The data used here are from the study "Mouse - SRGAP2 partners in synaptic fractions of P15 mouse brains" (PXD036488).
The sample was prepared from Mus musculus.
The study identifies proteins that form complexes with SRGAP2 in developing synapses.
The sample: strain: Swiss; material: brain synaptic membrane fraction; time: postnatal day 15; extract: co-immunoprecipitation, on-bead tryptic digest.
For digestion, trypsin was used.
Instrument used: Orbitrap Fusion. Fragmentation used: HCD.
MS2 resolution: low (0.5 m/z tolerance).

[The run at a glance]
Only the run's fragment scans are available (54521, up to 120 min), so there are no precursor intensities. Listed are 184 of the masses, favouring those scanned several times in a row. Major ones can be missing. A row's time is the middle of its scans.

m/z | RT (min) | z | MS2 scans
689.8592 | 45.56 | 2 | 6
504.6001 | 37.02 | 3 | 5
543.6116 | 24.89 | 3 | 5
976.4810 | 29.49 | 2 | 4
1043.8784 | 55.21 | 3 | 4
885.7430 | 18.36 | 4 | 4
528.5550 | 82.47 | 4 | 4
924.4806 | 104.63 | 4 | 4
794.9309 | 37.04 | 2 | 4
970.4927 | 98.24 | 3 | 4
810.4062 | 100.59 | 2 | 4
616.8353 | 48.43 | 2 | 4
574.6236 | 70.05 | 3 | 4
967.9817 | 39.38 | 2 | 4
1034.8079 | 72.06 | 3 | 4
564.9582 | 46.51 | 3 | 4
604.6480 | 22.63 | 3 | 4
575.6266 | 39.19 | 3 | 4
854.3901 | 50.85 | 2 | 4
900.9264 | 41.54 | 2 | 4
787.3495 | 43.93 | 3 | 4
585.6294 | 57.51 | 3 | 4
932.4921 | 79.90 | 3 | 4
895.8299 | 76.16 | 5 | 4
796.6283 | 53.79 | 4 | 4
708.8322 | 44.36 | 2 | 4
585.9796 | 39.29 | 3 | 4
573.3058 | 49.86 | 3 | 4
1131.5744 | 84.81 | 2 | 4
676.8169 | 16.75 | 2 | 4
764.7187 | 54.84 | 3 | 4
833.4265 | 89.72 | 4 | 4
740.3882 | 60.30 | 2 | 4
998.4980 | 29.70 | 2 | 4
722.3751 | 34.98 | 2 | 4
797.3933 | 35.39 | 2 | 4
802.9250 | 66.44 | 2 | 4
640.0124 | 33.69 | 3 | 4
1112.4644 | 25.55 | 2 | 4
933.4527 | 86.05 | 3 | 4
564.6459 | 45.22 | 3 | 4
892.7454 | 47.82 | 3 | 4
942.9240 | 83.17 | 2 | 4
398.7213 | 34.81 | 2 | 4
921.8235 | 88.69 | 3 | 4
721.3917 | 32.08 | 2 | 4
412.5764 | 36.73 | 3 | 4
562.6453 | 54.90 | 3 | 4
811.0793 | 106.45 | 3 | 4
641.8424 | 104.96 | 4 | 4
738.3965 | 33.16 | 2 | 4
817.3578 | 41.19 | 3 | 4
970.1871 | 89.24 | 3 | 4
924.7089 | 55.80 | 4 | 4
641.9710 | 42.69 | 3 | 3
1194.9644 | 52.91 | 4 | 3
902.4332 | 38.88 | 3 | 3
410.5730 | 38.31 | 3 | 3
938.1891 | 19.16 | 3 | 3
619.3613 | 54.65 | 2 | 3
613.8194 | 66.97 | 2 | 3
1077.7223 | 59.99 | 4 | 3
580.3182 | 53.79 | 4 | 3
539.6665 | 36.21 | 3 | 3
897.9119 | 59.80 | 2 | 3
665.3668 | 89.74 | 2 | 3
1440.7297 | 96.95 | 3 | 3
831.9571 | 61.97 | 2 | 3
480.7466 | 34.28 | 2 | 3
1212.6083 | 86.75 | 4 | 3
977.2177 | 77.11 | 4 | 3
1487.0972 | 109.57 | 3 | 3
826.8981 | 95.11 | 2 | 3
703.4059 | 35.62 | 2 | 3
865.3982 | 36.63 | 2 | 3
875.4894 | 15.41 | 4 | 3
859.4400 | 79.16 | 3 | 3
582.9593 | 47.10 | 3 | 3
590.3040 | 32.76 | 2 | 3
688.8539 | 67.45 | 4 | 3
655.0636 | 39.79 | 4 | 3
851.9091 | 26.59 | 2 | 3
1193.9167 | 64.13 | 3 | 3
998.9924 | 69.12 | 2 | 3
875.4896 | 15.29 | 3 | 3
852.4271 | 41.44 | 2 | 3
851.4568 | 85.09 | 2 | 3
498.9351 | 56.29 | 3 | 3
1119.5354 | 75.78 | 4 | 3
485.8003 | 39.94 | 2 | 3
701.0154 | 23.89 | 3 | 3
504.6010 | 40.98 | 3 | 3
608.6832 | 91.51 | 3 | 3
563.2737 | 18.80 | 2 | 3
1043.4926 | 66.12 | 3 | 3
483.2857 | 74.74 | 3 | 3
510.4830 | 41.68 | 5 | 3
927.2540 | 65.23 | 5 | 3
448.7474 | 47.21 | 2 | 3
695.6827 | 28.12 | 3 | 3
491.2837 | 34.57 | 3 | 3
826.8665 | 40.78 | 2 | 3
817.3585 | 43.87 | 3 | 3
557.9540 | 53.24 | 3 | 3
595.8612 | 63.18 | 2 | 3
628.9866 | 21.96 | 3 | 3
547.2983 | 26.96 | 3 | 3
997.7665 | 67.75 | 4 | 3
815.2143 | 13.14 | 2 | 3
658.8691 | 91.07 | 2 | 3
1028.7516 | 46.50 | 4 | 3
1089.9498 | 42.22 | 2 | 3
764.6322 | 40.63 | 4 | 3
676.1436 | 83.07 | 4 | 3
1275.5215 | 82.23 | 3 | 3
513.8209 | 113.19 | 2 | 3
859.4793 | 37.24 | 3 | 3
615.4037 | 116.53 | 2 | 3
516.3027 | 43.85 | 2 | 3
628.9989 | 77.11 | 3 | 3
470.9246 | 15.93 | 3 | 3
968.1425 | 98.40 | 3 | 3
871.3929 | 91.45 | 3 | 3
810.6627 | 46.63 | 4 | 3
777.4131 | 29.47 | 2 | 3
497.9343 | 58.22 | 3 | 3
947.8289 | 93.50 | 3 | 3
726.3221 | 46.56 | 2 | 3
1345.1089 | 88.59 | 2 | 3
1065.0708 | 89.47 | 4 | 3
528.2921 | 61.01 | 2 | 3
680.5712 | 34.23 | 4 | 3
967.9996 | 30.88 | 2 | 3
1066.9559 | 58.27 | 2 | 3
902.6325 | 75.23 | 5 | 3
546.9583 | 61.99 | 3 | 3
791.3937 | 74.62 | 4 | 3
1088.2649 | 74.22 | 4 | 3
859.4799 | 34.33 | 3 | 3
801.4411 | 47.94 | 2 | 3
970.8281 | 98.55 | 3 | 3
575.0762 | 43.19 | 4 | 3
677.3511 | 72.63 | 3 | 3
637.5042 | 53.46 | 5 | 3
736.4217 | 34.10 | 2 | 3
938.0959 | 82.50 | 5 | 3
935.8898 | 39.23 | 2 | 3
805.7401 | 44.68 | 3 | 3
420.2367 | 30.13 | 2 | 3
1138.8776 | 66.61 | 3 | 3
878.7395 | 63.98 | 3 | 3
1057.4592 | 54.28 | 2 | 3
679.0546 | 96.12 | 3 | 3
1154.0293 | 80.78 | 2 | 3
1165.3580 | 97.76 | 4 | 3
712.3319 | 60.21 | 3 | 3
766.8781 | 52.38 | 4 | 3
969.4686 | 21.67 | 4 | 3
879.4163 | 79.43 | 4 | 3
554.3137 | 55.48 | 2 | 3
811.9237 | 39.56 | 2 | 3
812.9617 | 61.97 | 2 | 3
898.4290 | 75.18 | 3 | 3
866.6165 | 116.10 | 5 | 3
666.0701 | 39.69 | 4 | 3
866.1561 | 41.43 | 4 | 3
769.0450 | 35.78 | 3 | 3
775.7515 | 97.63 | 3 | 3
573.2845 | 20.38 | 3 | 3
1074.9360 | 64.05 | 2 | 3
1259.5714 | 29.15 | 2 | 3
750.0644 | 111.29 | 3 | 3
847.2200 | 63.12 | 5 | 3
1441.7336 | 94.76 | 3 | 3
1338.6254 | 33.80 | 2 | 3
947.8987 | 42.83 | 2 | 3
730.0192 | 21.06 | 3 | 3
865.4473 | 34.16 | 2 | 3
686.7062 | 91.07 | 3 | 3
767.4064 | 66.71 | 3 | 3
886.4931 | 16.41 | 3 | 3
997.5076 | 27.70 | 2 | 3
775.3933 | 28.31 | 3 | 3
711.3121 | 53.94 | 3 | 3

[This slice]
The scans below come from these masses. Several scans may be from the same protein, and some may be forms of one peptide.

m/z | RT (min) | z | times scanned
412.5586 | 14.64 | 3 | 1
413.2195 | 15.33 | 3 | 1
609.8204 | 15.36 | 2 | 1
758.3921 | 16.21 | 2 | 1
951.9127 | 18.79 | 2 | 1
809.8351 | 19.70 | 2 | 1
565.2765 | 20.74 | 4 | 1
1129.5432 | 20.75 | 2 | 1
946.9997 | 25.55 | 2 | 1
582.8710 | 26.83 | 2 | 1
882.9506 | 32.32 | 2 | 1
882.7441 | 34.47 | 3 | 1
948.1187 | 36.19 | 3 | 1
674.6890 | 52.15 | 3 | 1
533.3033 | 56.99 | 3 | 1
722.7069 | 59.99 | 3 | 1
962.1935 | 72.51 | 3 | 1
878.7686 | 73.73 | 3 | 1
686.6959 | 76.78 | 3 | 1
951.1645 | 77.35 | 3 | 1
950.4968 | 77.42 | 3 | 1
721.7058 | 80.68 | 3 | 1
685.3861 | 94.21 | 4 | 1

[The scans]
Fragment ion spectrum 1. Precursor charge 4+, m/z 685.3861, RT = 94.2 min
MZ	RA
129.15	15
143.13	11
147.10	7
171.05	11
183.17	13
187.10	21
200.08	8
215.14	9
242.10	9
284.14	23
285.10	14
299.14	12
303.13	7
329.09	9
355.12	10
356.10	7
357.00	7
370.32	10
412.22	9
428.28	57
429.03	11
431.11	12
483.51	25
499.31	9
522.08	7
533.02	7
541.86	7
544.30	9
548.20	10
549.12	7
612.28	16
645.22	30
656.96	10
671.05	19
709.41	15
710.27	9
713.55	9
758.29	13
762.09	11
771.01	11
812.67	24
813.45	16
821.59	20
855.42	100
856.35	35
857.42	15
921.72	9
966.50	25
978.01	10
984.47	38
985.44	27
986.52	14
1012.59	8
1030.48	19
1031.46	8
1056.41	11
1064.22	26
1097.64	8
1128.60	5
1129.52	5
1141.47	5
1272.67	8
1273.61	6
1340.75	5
First choice: LGIQAEPLYRVVSNTIEPLTLFHK
Confidence: high
Runners-up: n/a
From: Microtubule-associated protein 1A (Map1a, Q9QYR6)
Peak identities:
mz,ion
855.42,y7
428.28,y7^2
984.47,y8
856.35,y7 13C
645.22,y5
1064.22,y18^2
966.50,y8-H2O
284.14,y2 or b3
821.59,b15^2
612.28,b6
709.41,b7
758.29,y6
431.11,y3
171.05,b2
771.01,b14^2
762.09,b14-H2O^2
355.12,b7^2
656.96,y11^2
242.10,b5^2
544.30,y4
412.22,b4
710.27,b7 13C
1097.64,y9
147.10,y1
1128.60,y19^2
1141.47,b10

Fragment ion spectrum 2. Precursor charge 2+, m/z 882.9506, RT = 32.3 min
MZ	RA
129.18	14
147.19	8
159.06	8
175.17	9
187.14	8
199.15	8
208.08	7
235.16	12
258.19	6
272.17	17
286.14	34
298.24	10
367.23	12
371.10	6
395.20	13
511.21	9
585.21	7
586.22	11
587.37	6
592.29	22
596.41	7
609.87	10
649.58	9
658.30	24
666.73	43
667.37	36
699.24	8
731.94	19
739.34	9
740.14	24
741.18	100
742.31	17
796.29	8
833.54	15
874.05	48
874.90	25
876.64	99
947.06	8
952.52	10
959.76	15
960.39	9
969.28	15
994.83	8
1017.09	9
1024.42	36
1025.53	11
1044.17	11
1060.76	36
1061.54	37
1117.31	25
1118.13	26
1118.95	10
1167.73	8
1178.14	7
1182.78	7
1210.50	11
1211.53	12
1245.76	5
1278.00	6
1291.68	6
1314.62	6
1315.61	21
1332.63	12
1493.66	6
First choice: VWFPHELDGQGARPR
Confidence: high
Runners-up: n/a
From: Microtubule-associated protein 1A (Map1a, Q9QYR6)
Peak identities:
mz,ion
741.18,y7
874.05,prec-H2O^2
666.73,y12^2
1024.42,b8
667.37,b5
286.14,b2
1315.61,y12-NH3
742.31,y7 13C
272.17,y2
969.28,y9
833.54,y14^2
1332.63,y12
1025.53,b8 13C
952.52,y9-NH3
175.17,y1
796.29,b6
159.06,imm. W
1314.62,y12-H2O
258.19,a2
371.10,y7^2
1493.66,b13

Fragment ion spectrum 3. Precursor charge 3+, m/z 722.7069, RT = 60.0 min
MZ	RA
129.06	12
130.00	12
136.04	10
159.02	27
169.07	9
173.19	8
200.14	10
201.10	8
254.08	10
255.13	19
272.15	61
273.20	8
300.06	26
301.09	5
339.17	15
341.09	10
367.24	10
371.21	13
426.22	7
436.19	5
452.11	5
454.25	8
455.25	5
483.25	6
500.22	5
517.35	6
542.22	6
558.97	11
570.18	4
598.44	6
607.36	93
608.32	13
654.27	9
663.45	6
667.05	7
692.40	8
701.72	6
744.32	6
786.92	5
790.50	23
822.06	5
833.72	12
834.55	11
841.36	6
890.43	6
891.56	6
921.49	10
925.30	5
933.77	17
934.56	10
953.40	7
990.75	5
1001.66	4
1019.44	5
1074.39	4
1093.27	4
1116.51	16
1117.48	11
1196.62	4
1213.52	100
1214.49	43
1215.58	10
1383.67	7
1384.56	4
First choice: WLAESPVGLPPEEEDKLTR
Confidence: high
Runners-up: n/a
From: Microtubule-associated protein 1A (Map1a, Q9QYR6)
Peak identities:
mz,ion
1213.52,y10
607.36,y10^2
272.15,a2
1214.49,y10 13C
159.02,imm. W
300.06,b2
790.50,y14^2
933.77,y17^2
1116.51,y9
371.21,b3 or y3-H2O
833.72,y15^2
558.97,y9^2
1117.48,y9 13C
692.40,y12^2
953.40,b9
1383.67,y12
598.44,y10-H2O^2
890.43,y7
517.35,y4
744.32,y6-NH3
1019.44,y8
990.75,y18^2
1384.56,y12 13C
1196.62,y10-NH3

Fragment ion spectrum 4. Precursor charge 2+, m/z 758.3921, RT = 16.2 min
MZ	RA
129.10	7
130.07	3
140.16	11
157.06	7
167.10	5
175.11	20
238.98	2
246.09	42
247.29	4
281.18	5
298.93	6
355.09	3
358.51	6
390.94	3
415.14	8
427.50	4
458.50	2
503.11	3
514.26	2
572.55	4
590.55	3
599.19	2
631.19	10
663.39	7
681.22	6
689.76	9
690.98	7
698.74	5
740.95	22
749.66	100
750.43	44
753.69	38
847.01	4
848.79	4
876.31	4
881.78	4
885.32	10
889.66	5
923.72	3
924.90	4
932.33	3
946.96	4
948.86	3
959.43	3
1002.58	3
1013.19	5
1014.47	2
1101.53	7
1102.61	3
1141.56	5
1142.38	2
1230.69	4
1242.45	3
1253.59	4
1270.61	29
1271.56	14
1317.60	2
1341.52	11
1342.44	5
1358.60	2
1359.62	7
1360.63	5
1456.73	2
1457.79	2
First choice: REEVLEEGAKEAR
Confidence: high
Runners-up: n/a
From: Microtubule-associated protein 1A (Map1a, Q9QYR6)
Peak identities:
mz,ion
749.66,prec-H2O^2
246.09,y2
1270.61,b11
175.11,y1
1271.56,b11 13C
1341.52,b12
631.19,y6
885.32,b7
415.14,b3
1101.53,y10
129.10,a1
1359.62,y12
157.06,y1-H2O
1360.63,y12 13C
1342.44,b12 13C
1141.56,b10
1230.69,y11
1253.59,b11-NH3
1102.61,y10 13C
503.11,y4
1002.58,y9
1142.38,b10 13C
514.26,b4

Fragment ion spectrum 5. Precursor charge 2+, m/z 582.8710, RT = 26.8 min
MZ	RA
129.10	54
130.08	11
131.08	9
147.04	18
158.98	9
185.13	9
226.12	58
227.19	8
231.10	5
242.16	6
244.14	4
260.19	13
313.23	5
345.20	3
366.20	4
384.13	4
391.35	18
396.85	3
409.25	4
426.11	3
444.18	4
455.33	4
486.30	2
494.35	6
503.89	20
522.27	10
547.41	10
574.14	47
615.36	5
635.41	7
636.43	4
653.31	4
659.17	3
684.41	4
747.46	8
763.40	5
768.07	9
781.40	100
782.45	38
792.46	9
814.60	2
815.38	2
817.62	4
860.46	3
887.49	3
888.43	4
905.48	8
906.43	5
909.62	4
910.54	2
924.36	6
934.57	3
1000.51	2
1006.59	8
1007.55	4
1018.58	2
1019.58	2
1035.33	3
First choice: ASPKPPTLIIK
Confidence: high
Runners-up: n/a
From: Disks large-associated protein 3 (Dlgap3, Q6PFD5)
Peak identities:
mz,ion
781.40,y7
129.10,y1-H2O
574.14,prec-H2O^2
782.45,y7 13C
503.89,y9^2
147.04,y1
391.35,y7^2
260.19,y2
547.41,y10^2
158.98,b2
792.46,b8
1006.59,y9
905.48,b9
242.16,y2-H2O
763.40,y7-H2O
906.43,b9 13C
888.43,b9-NH3
909.62,y8
366.20,b4-H2O
1007.55,y9 13C
684.41,y6
455.33,y8^2
384.13,b4
887.49,b9-H2O
910.54,y8 13C
486.30,y4
1018.58,b10
1000.51,b10-H2O

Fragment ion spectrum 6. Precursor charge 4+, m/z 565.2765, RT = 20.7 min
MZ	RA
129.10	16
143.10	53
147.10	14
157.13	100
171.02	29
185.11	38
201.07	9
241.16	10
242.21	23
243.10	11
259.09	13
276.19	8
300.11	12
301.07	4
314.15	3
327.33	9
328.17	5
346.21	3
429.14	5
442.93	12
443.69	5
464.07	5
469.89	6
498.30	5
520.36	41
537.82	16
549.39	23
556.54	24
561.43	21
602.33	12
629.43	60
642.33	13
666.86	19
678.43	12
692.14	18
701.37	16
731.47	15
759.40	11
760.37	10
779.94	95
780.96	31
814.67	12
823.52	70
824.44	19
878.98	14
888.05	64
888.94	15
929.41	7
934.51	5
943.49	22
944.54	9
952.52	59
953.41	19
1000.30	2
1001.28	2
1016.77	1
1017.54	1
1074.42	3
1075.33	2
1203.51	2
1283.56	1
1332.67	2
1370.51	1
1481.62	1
First choice: ALGLEESPEEEGKAREQEEK
Confidence: high
Runners-up: n/a
From: Microtubule-associated protein 1A (Map1a, Q9QYR6)
Peak identities:
mz,ion
157.13,a2
779.94,y13^2
823.52,y14^2
888.05,y15^2
952.52,y16^2
520.36,y13^3
185.11,b2
549.39,y14^3
242.21,b3
943.49,y16-H2O^2
666.86,y11^2
692.14,y18^3
129.10,y1-H2O
537.82,y9^2
731.47,y12^2
878.98,y15-H2O^2
147.10,y1
259.09,y2-NH3
602.33,y10^2
814.67,y14-H2O^2
327.33,a4
276.19,y2
1074.42,y9
1203.51,y10
1332.67,y11
1075.33,y9 13C

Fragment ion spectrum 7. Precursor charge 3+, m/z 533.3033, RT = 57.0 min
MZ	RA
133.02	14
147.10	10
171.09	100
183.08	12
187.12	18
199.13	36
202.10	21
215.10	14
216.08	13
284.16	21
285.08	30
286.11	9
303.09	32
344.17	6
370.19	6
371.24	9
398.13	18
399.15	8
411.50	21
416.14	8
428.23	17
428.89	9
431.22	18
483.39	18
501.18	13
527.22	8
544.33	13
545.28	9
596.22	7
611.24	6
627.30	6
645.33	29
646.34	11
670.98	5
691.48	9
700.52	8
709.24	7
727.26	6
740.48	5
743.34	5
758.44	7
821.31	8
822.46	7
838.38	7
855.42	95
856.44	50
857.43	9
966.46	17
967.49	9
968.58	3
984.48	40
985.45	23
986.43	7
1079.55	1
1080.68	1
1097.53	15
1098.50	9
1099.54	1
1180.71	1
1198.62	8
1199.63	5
Against scan 1, this peptide measures about 1140.63 Da lighter. Recurring here: that scan's y3, y4, y5, y6, y7, y7^2, y8 and y9.
First choice: VVSNTIEPLTLFHK
Confidence: high
Runners-up: n/a
From: Microtubule-associated protein 1A (Map1a, Q9QYR6)
Peak identities:
mz,ion
171.09,a2
855.42,y7
856.44,y7 13C
984.48,y8
199.13,b2
645.33,y5
985.45,y8 13C
284.16,y2
431.22,y3
966.46,y8-H2O
428.23,y7^2
1097.53,y9
544.33,y4
501.18,b5
646.34,y5 13C
147.10,y1
967.49,y8-H2O 13C
691.48,y12-H2O^2
1098.50,y9 13C
1198.62,y10
700.52,y12^2
758.44,y6
838.38,y7-NH3
596.22,b6-H2O
627.30,y5-H2O
1199.63,y10 13C
743.34,b7
740.48,y6-H2O
1079.55,y9-H2O

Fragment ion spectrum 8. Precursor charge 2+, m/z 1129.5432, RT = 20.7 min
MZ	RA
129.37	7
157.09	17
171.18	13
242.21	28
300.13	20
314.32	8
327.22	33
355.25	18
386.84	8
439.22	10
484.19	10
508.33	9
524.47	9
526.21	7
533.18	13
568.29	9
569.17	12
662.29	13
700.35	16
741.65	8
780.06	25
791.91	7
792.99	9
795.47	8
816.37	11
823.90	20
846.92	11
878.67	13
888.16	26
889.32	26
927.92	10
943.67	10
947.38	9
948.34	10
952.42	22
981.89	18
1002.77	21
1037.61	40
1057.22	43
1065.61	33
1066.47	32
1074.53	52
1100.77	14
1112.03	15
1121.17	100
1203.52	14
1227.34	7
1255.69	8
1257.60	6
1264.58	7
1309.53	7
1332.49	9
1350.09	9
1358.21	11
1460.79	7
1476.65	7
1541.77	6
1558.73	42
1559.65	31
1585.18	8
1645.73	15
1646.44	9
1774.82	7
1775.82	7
Same neutral mass as scan 6, in a different charge state and at about the same time. Shared peaks include that scan's b3, y9, y10, y11, y13^2, y15^2 and y16^2.
First choice: ALGLEESPEEEGKAREQEEK
Confidence: high
Runners-up: n/a
From: Microtubule-associated protein 1A (Map1a, Q9QYR6)
Peak identities:
mz,ion
1074.53,y9
1558.73,y13
1037.61,y18^2
327.22,a4
1559.65,y13 13C
242.21,b3
889.32,y7
888.16,y15^2
780.06,y13^2
952.42,y16^2
355.25,b4
157.09,a2
700.35,b7
1645.73,y14
1203.52,y10
662.29,y5
533.18,y4
484.19,b5
1332.49,y11
1775.82,y15 13C
1774.82,y15
1541.77,y13-NH3

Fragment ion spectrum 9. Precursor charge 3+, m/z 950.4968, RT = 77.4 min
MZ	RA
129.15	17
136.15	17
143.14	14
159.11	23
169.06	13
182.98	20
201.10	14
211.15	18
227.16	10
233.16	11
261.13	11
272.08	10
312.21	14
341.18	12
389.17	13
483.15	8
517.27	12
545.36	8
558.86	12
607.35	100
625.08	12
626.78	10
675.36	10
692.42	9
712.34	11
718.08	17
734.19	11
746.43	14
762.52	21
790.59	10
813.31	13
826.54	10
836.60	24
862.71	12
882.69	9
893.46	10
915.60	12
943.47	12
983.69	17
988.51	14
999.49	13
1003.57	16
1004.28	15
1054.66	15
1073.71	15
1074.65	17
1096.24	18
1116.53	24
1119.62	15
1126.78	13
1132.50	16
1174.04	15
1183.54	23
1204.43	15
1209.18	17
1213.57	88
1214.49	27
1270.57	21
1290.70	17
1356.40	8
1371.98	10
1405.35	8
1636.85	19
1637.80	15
Relative to scan 3, the neutral mass is about 683.37 Da heavier. The peaks in common include scan 3's y4, y9, y9^2, y10, y10^2, y12^2 and y14^2. Shifted by that mass: scan 3's b2 to 983.69 (b8 here), b9 to 1636.85 (b15 here).
First choice: GLEVERWLAESPVGLPPEEEDKLTR
Confidence: fairly high
Runners-up: n/a
From: Microtubule-associated protein 1A (Map1a, Q9QYR6)
Peak identities:
mz,ion
607.35,y10^2
1213.57,y10
1214.49,y10 13C
1116.53,y9
159.11,imm. W
1183.54,b10
1270.57,b11
762.52,b14^2
1636.85,b15
983.69,b8
1074.65,y19-H2O^2
1054.66,b9
1637.80,b15 13C
143.14,a2
389.17,y3
517.27,y4
558.86,y9^2
734.19,b13^2
790.59,y14^2
272.08,a3
675.36,b12-H2O^2
692.42,y12^2

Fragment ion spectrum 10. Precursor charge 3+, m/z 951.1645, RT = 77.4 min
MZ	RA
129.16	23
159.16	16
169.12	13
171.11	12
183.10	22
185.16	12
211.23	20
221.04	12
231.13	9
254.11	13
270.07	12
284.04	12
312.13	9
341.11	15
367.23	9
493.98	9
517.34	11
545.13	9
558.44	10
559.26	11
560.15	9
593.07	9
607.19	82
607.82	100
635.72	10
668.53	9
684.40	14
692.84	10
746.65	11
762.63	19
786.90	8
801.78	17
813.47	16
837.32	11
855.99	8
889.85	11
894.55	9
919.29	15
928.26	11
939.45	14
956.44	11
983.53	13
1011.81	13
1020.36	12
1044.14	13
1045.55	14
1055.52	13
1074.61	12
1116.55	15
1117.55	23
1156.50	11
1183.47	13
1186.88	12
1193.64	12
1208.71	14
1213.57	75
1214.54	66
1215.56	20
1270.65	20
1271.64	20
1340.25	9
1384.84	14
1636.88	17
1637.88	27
First choice: GLEVERWLAESPVGLPPEEEDKLTR with an M+2 precursor
Confidence: fairly high
Runners-up: n/a
From: Microtubule-associated protein 1A (Map1a, Q9QYR6)
Peak identities:
mz,ion
607.19,y10^2
1213.57,y10
1214.54,y10 13C
1270.65,b11
762.63,b14^2
1636.88,b15
159.16,imm. W
1116.55,y9
684.40,b6 or b12^2
983.53,b8
1183.47,b10
171.11,b2
1074.61,y19-H2O^2
517.34,y4
692.84,y12^2
1340.25,y23^2

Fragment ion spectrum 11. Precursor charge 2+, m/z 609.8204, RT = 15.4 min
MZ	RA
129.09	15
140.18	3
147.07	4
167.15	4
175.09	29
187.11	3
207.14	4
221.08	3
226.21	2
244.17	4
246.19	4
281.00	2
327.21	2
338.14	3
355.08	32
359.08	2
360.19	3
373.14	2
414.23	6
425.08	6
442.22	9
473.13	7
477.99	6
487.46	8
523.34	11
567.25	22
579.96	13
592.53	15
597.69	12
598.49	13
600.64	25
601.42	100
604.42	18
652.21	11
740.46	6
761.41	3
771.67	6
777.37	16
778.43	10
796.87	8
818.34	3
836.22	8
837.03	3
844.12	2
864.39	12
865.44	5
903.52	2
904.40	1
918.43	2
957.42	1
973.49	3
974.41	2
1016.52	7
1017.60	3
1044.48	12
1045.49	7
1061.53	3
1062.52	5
First choice: (pyro)-QSRSPLPSHAR
Confidence: high
Runners-up: n/a
From: Isoform 4 of Myelin basic protein (Mbp, P04370-4)
Peak identities:
mz,ion
355.08,b3
175.09,y1
600.64,prec-H2O^2
567.25,y5
777.37,y7
1044.48,b10
864.39,y8
652.21,b6
442.22,b4
836.22,b8
1016.52,a10
1045.49,b10 13C
414.23,a4
425.08,b4-NH3
865.44,y8 13C
246.19,y2
973.49,b9
818.34,b8-H2O
837.03,b8 13C
338.14,b3-NH3
974.41,b9 13C
327.21,a3

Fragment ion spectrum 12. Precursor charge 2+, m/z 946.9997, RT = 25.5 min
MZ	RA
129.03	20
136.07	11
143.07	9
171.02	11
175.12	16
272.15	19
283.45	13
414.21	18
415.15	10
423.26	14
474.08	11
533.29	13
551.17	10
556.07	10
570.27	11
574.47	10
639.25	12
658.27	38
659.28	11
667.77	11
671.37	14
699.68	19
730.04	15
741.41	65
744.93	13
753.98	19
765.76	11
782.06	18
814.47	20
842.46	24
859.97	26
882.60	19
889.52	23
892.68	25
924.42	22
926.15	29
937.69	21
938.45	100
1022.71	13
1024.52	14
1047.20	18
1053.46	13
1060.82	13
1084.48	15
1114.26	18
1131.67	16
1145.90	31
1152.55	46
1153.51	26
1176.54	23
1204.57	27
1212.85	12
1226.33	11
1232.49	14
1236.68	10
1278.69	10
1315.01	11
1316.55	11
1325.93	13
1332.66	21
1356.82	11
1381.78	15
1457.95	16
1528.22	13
Relative to scan 2, the neutral mass is about 128.10 Da heavier. The peaks in common include scan 2's y1, y2, y7 and y12. Shifted by that mass: scan 2's b2 to 414.21 (b3 here), b6 to 924.42 (b7 here), b8 to 1152.55 (b9 here).
First choice: KVWFPHELDGQGARPR
Confidence: high
Runners-up: n/a
From: Microtubule-associated protein 1A (Map1a, Q9QYR6)
Peak identities:
mz,ion
938.45,prec-H2O^2
741.41,y7
1152.55,b9
658.27,b5
859.97,b15^2
1153.51,b9 13C
924.42,b7
1332.66,y12
272.15,y2
414.21,b3
175.12,y1
533.29,a4
659.28,b5 13C

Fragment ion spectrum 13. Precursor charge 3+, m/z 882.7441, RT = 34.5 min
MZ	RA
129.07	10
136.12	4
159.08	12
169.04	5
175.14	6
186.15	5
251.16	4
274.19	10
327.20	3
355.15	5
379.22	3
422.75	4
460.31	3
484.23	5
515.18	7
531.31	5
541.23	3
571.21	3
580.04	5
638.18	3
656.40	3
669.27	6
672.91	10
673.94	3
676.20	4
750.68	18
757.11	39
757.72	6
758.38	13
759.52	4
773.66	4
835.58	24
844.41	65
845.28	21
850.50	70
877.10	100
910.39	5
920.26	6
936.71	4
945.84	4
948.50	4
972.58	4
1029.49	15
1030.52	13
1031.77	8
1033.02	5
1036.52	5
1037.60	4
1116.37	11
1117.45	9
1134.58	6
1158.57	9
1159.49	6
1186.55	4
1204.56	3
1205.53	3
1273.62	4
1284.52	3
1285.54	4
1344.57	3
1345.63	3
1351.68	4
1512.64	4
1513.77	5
First choice: ETS(ph)PTRGEPVPAWEGKSPEQEVR
Confidence: medium
Runners-up: ETSPT(ph)RGEPVPAWEGKSPEQEVR - very low; ET(ph)SPTRGEPVPAWEGKSPEQEVR - very low
From: Microtubule-associated protein 1A (Map1a, Q9QYR6)
Peak identities (best match):
mz,ion
877.10,prec-H2O^3
850.50,prec-H3PO4^3
844.41,y7
757.11,y13^2
845.28,y7 13C
750.68,y20^3
1029.49,y9
1030.52,y9 13C
159.08,imm. W
1116.37,b10-H2O or y20-H2O^2
274.19,y2
672.91,y11^2
1158.57,y10
1134.58,b10
920.26,b8-H2O
175.14,y1
1036.52,b10-H3PO4
1513.77,y13 13C
531.31,y4
422.75,y7^2
1037.60,b10-H3PO4 13C
1512.64,y13
1285.54,b12-NH3
972.58,y8
1284.52,b12-H2O
1344.57,y11
1345.63,y11 13C
379.22,y6^2
1204.56,b12-H3PO4

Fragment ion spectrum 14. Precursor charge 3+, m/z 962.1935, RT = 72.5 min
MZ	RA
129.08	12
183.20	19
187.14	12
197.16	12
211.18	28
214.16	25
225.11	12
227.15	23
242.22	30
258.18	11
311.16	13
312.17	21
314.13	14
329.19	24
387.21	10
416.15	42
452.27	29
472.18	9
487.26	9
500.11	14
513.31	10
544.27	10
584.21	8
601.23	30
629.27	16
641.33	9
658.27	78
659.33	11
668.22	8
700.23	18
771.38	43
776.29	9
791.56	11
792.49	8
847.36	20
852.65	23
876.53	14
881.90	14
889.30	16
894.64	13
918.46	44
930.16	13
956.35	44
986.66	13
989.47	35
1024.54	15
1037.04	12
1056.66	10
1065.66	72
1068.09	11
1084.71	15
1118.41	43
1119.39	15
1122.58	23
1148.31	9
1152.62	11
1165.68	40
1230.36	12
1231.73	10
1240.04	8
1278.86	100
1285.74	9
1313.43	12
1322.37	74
First choice: QLSPESLGTLQFGELSLGKEEKGPLVK
Confidence: fairly high
Runners-up: n/a
From: Microtubule-associated protein 1A (Map1a, Q9QYR6)
Peak identities:
mz,ion
1278.86,y24^2
658.27,y18^3
1322.37,y25^2
1065.66,y20^2
956.35,prec-H2O^3
1165.68,y22^2
242.22,b2
214.16,a2
329.19,b3
1122.58,b21^2 or y21^2
312.17,b3-NH3
1084.71,y10
930.16,y17^2
311.16,b3-H2O
986.66,y18^2
1037.04,y19^2
129.08,y1-H2O
1230.36,y23^2
225.11,b2-NH3
513.31,y5
641.33,y6

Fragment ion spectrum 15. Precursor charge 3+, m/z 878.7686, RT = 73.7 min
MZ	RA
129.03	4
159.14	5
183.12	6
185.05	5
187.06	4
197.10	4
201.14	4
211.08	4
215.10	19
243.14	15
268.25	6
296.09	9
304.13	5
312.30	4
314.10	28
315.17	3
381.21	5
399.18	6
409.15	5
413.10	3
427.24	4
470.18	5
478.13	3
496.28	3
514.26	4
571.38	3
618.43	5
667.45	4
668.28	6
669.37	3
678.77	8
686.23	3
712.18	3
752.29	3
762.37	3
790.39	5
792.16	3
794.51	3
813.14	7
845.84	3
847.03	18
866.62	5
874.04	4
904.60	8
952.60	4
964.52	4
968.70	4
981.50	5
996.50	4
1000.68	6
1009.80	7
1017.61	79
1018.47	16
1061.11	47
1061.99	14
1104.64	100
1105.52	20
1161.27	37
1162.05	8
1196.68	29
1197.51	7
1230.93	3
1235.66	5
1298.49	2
First choice: ELALSSPEDLTQDFEELKREER
Confidence: high
Runners-up: n/a
From: Microtubule-associated protein 1A (Map1a, Q9QYR6)
Peak identities:
mz,ion
1104.64,y18^2
1017.61,y16^2
1061.11,y17^2
1161.27,y19^2
1196.68,y20^2
314.10,b3
215.10,a2
847.03,y13^2
243.14,b2
296.09,b3-H2O
904.60,y14^2
304.13,y2
790.39,y12^2
618.43,y9^2
1235.66,y9
409.15,b4-H2O
427.24,b4
514.26,b5
496.28,b5-H2O
571.38,y4-H2O

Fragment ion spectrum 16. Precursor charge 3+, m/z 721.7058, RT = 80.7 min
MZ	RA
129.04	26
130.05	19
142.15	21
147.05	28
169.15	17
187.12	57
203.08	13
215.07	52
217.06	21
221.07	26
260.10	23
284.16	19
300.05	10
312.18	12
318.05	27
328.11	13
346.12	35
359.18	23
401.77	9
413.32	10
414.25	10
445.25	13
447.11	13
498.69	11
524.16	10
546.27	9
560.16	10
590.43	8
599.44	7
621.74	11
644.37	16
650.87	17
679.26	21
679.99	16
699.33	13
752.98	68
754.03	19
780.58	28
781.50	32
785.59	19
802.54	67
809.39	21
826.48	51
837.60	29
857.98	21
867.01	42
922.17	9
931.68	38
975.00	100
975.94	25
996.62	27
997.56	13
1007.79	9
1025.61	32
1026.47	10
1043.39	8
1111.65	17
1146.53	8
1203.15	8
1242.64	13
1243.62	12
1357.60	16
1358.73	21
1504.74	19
First choice: LTSEEVFDMDGIPRVDVLK
Confidence: high
Runners-up: n/a
From: Serine/threonine-protein phosphatase 2B catalytic subunit beta isoform (Ppp3cb, P48453)
Peak identities:
mz,ion
975.00,y17^2
752.98,y13^2
802.54,y14^2
187.12,a2
215.07,b2
826.48,y7
867.01,y15^2
931.68,y16^2
1025.61,y18^2
147.05,y1
996.62,y9
129.04,y1-H2O
359.18,y3
260.10,y2
857.98,y15-H2O^2
679.26,y12^2
809.39,y7-NH3
1504.74,y13
284.16,b3-H2O
1111.65,y10
1357.60,y12
997.56,y9 13C
1242.64,y11
1243.62,y11 13C
498.69,y9^2
621.74,y11^2
560.16,b5

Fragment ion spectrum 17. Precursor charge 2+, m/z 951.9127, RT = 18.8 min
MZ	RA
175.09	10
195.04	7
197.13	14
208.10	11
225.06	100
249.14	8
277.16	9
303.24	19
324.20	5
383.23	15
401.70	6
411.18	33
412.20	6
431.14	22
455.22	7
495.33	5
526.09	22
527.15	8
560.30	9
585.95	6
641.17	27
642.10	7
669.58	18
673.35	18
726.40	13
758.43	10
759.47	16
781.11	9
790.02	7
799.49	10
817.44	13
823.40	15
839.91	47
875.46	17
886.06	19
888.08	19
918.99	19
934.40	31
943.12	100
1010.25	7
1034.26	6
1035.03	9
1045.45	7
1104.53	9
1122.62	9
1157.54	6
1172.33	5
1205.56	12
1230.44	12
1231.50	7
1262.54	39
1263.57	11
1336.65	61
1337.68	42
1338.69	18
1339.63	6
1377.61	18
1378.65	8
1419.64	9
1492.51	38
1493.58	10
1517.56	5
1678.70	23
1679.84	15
First choice: SHWDDGTNDSDLEKGAR
Confidence: high
Runners-up: n/a
From: Microtubule-associated protein 1A (Map1a, Q9QYR6)
Peak identities:
mz,ion
943.12,prec-H2O^2
225.06,b2
839.91,y15^2
1262.54,y12
1492.51,y14
411.18,b3
641.17,b5
1678.70,y15
526.09,b4
431.14,y4
303.24,y3
673.35,y6
1377.61,y13
875.46,y8
1679.84,y15 13C
383.23,a3
197.13,a2
1205.56,y11
1230.44,b11
1263.57,y12 13C
175.09,y1
1493.58,y14 13C
560.30,y5
781.11,b7-H2O
1104.53,y10
1378.65,y13 13C
527.15,b4 13C
1010.25,b9-H2O
642.10,b5 13C
1231.50,b11 13C
412.20,b3 13C

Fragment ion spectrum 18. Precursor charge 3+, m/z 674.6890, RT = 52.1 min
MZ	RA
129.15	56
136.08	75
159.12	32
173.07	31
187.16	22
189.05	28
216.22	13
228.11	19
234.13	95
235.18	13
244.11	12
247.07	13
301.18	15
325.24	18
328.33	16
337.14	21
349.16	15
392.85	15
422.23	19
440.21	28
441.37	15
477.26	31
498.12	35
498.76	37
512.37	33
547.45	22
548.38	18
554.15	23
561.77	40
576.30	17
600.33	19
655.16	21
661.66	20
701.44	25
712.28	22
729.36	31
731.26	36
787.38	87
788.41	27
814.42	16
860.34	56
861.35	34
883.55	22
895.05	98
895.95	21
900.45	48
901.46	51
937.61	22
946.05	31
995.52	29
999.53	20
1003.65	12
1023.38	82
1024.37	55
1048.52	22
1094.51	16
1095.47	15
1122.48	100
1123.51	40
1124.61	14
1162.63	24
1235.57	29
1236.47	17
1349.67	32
First choice: MGVGRLDMYVLNPVKDSK
Confidence: high
Runners-up: n/a
From: Microtubule-associated protein 1A (Map1a, Q9QYR6)
Peak identities:
mz,ion
1122.48,b10
895.05,b16^2
234.13,y2
787.38,y7
1023.38,b9
136.08,imm. Y
860.34,b8
129.15,y1-H2O
1024.37,b9 13C
900.45,y8
561.77,b10^2
1123.51,b10 13C
861.35,b8 13C
512.37,b9^2
1349.67,b12
946.05,y17^2
729.36,b7
477.26,y4
1235.57,b11
189.05,b2
788.41,y7 13C
1162.63,y10
712.28,b7-NH3
337.14,y6^2
999.53,y9
1236.47,b11 13C
576.30,y5
349.16,y3

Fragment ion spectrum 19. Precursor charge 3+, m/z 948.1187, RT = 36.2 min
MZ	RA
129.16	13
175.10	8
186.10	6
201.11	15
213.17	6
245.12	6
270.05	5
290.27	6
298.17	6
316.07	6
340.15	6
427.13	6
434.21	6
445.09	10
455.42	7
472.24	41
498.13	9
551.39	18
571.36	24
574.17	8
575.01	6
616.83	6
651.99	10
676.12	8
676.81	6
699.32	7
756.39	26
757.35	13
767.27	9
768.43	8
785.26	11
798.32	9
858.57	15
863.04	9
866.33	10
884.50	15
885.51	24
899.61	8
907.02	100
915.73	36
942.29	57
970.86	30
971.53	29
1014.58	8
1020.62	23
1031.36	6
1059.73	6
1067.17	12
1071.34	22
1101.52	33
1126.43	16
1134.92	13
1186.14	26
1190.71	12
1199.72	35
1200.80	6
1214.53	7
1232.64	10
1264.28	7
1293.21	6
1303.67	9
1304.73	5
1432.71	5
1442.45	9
First choice: EDAEEQTVKPGPEEAMSEEGKVPLSR
Confidence: high
Runners-up: n/a
From: Microtubule-associated protein 1A (Map1a, Q9QYR6)
Peak identities:
mz,ion
907.02,y17^2
942.29,prec-H2O^3
472.24,y4
1199.72,y22^2
1101.52,y10
970.86,y18^2
756.39,y7
1186.14,b22^2
571.36,y5
885.51,y8
1020.62,y19^2
1071.34,y20^2
551.39,y10^2
858.57,y16^2
757.35,y7 13C
1134.92,y21^2
1190.71,y22-H2O^2
785.26,b7-H2O
1232.64,y11
445.09,b4
1303.67,y12
175.10,y1
1014.58,y9
574.17,b5
1214.53,y11-H2O
1264.28,y23^2
699.32,y6
616.83,y11^2
427.13,b4-H2O
298.17,b3-H2O
316.07,b3
1432.71,y13
1304.73,y12 13C

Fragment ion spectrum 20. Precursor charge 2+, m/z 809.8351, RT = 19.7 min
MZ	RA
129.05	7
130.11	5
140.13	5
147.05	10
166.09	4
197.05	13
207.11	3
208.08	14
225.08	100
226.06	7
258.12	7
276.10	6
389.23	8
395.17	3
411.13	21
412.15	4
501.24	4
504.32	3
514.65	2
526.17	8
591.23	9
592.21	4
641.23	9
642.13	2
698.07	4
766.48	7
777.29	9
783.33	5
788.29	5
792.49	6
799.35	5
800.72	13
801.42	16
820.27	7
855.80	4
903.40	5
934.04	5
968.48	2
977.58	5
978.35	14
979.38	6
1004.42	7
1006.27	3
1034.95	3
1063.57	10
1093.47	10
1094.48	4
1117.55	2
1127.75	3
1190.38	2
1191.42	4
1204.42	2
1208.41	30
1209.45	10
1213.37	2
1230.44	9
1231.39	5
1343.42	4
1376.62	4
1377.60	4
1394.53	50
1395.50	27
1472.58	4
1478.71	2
Against scan 17, the neutral mass is about 284.16 Da lighter. Shared peaks include scan 17's b2, b3, b4, b5 and b11. Moved by the same mass: scan 17's y4 to 147.05 (y1 here), y5 to 276.10 (y2 here), y6 to 389.23 (y3 here), y8 to 591.23 (y5 here), y10 to 820.27 (y7 here).
First choice: SHWDDGTNDSDLEK
Confidence: high
Runners-up: n/a
From: Microtubule-associated protein 1A (Map1a, Q9QYR6)
Peak identities:
mz,ion
225.08,b2
1394.53,y12
1208.41,y11
1395.50,y12 13C
411.13,b3
208.08,b2-NH3
978.35,y9
197.05,a2
800.72,prec-H2O^2
147.05,y1
1093.47,y10
1209.45,y11 13C
1230.44,b11
591.23,y5
641.23,b5
526.17,b4
389.23,y3
766.48,y13^2
129.05,y1-H2O
820.27,y7
258.12,y2-H2O
276.10,y2
979.38,y9 13C
799.35,b7
903.40,y8-H2O
1231.39,b11 13C
1472.58,b13
1376.62,y12-H2O
1094.48,y10 13C
1343.42,b12
412.15,b3 13C
592.21,y5 13C
1191.42,y11-NH3
207.11,b2-H2O
504.32,y4
1213.37,b11-NH3
642.13,b5 13C
1190.38,y11-H2O

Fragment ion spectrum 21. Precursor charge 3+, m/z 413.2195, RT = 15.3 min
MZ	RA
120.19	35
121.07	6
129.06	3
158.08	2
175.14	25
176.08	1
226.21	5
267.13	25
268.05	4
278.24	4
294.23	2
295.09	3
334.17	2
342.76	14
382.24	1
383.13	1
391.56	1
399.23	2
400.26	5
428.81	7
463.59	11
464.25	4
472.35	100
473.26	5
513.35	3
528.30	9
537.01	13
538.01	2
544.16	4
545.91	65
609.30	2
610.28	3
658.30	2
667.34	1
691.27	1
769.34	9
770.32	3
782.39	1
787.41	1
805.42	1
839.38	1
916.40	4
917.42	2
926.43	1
First choice: FFSGDRGAPKR
Confidence: high
Runners-up: n/a
From: Isoform 4 of Myelin basic protein (Mbp, P04370-4) (or a close relative)
Peak identities:
mz,ion
472.35,y9^2
545.91,y10^2
120.19,imm. F
175.14,y1
267.13,a2
342.76,y6^2
537.01,y10-H2O^2
463.59,y9-H2O^2 or y9-NH3^2
528.30,y5
428.81,y8^2
295.09,b2
158.08,y1-NH3

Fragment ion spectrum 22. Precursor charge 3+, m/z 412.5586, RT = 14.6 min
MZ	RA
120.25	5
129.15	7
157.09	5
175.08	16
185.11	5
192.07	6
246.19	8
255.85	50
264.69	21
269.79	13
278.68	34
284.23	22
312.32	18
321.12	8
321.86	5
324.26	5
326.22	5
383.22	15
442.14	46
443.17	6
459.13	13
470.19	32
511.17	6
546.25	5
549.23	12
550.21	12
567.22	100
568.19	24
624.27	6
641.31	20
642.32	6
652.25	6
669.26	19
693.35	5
Against scan 11, this peptide measures about 17.03 Da heavier. Recurring here: scan 11's y1, y2 and y5. Shifted by that mass: that scan's b4 to 459.13, b6 to 669.26.
First choice: QSRSPLPSHAR
Confidence: high
Runners-up: n/a
From: Isoform 4 of Myelin basic protein (Mbp, P04370-4)
Peak identities:
mz,ion
567.22,y5
442.14,b4-NH3
278.68,b5^2
470.19,y4
568.19,y5 13C
284.23,y5^2
669.26,b6
175.08,y1
383.22,y3
269.79,b5-H2O^2
459.13,b4
550.21,y5-NH3
549.23,y5-H2O
246.19,y2
443.17,b4-NH3 13C
652.25,b6-NH3
192.07,y3^2
326.22,b6-H2O^2
157.09,y1-H2O

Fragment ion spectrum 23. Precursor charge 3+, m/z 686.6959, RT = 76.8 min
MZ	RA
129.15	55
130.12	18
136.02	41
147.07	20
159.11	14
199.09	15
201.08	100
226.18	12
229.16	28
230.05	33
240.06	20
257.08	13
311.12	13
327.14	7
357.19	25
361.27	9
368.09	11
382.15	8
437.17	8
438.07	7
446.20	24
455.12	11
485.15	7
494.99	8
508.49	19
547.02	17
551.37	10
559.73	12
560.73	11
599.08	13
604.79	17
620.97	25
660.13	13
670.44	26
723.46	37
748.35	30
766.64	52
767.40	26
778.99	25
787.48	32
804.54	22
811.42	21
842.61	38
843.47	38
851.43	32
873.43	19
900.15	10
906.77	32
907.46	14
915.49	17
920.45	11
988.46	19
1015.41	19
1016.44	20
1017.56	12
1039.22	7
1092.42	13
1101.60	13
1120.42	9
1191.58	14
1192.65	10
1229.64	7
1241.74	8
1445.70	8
First choice: DLQQQSEQLDSVLKGLEK
Confidence: high
Runners-up: n/a
From: Synaptosomal-associated protein 47 (Snap47, Q8R570)
Peak identities:
mz,ion
201.08,a2
129.15,y1-H2O
842.61,y15-H2O^2
723.46,y13^2
851.43,y15^2
787.48,y14^2
229.16,b2
670.44,y6-NH3
357.19,b3
446.20,y4
147.07,y1
873.43,y8
988.46,y9
915.49,y16^2
1101.60,y10
368.09,y10^3
551.37,y10^2
494.99,y9^2
437.17,y8^2
1445.70,y13
485.15,b4
1229.64,y11

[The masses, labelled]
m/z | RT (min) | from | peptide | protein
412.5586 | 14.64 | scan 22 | QSRSPLPSHAR | Mbp
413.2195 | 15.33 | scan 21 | FFSGDRGAPKR | Mbp (or a close relative)
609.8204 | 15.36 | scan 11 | (pyro)-QSRSPLPSHAR | Mbp
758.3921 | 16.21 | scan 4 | REEVLEEGAKEAR | Map1a
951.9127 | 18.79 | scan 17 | SHWDDGTNDSDLEKGAR | Map1a
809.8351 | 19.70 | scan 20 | SHWDDGTNDSDLEK | Map1a
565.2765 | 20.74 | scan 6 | ALGLEESPEEEGKAREQEEK | Map1a
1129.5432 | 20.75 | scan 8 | ALGLEESPEEEGKAREQEEK | Map1a
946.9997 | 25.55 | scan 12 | KVWFPHELDGQGARPR | Map1a
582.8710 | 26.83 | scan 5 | ASPKPPTLIIK | Dlgap3
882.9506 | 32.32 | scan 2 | VWFPHELDGQGARPR | Map1a
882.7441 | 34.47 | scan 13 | ETS(ph)PTRGEPVPAWEGKSPEQEVR (site uncertain) | Map1a
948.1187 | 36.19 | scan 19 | EDAEEQTVKPGPEEAMSEEGKVPLSR | Map1a
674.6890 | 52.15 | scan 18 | MGVGRLDMYVLNPVKDSK | Map1a
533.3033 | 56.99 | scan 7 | VVSNTIEPLTLFHK | Map1a
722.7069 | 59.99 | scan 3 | WLAESPVGLPPEEEDKLTR | Map1a
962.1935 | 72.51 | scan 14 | QLSPESLGTLQFGELSLGKEEKGPLVK | Map1a
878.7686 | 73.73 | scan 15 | ELALSSPEDLTQDFEELKREER | Map1a
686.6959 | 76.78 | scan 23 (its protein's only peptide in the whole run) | DLQQQSEQLDSVLKGLEK | Snap47 (rests on one peptide)
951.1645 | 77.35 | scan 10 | GLEVERWLAESPVGLPPEEEDKLTR with an M+2 precursor | Map1a
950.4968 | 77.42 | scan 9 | GLEVERWLAESPVGLPPEEEDKLTR | Map1a
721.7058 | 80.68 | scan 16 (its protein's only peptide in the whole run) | LTSEEVFDMDGIPRVDVLK | Ppp3cb (rests on one peptide)
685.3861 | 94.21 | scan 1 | LGIQAEPLYRVVSNTIEPLTLFHK | Map1a

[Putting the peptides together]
- Scans 1, 2, 3, 4, 6, 7, 8, 9, 10, 12, 13, 14, 15, 17, 18, 19 and 20: 15 peptides of Microtubule-associated protein 1A (Map1a, Q9QYR6). These scans cover residues 169-210, 337-349, 522-543, 1036-1061, 1203-1229, 1600-1619, 1632-1654, 1677-1692, 1737-1761 and 2073-2089 of its 2776 residues.
- Scans 11, 21 and 22: 2 peptides of Isoform 4 of Myelin basic protein (Mbp, P04370-4). These scans cover residues 43-53 and 63-73 of its 195 residues. 1 of the peptides could also come from a close relative.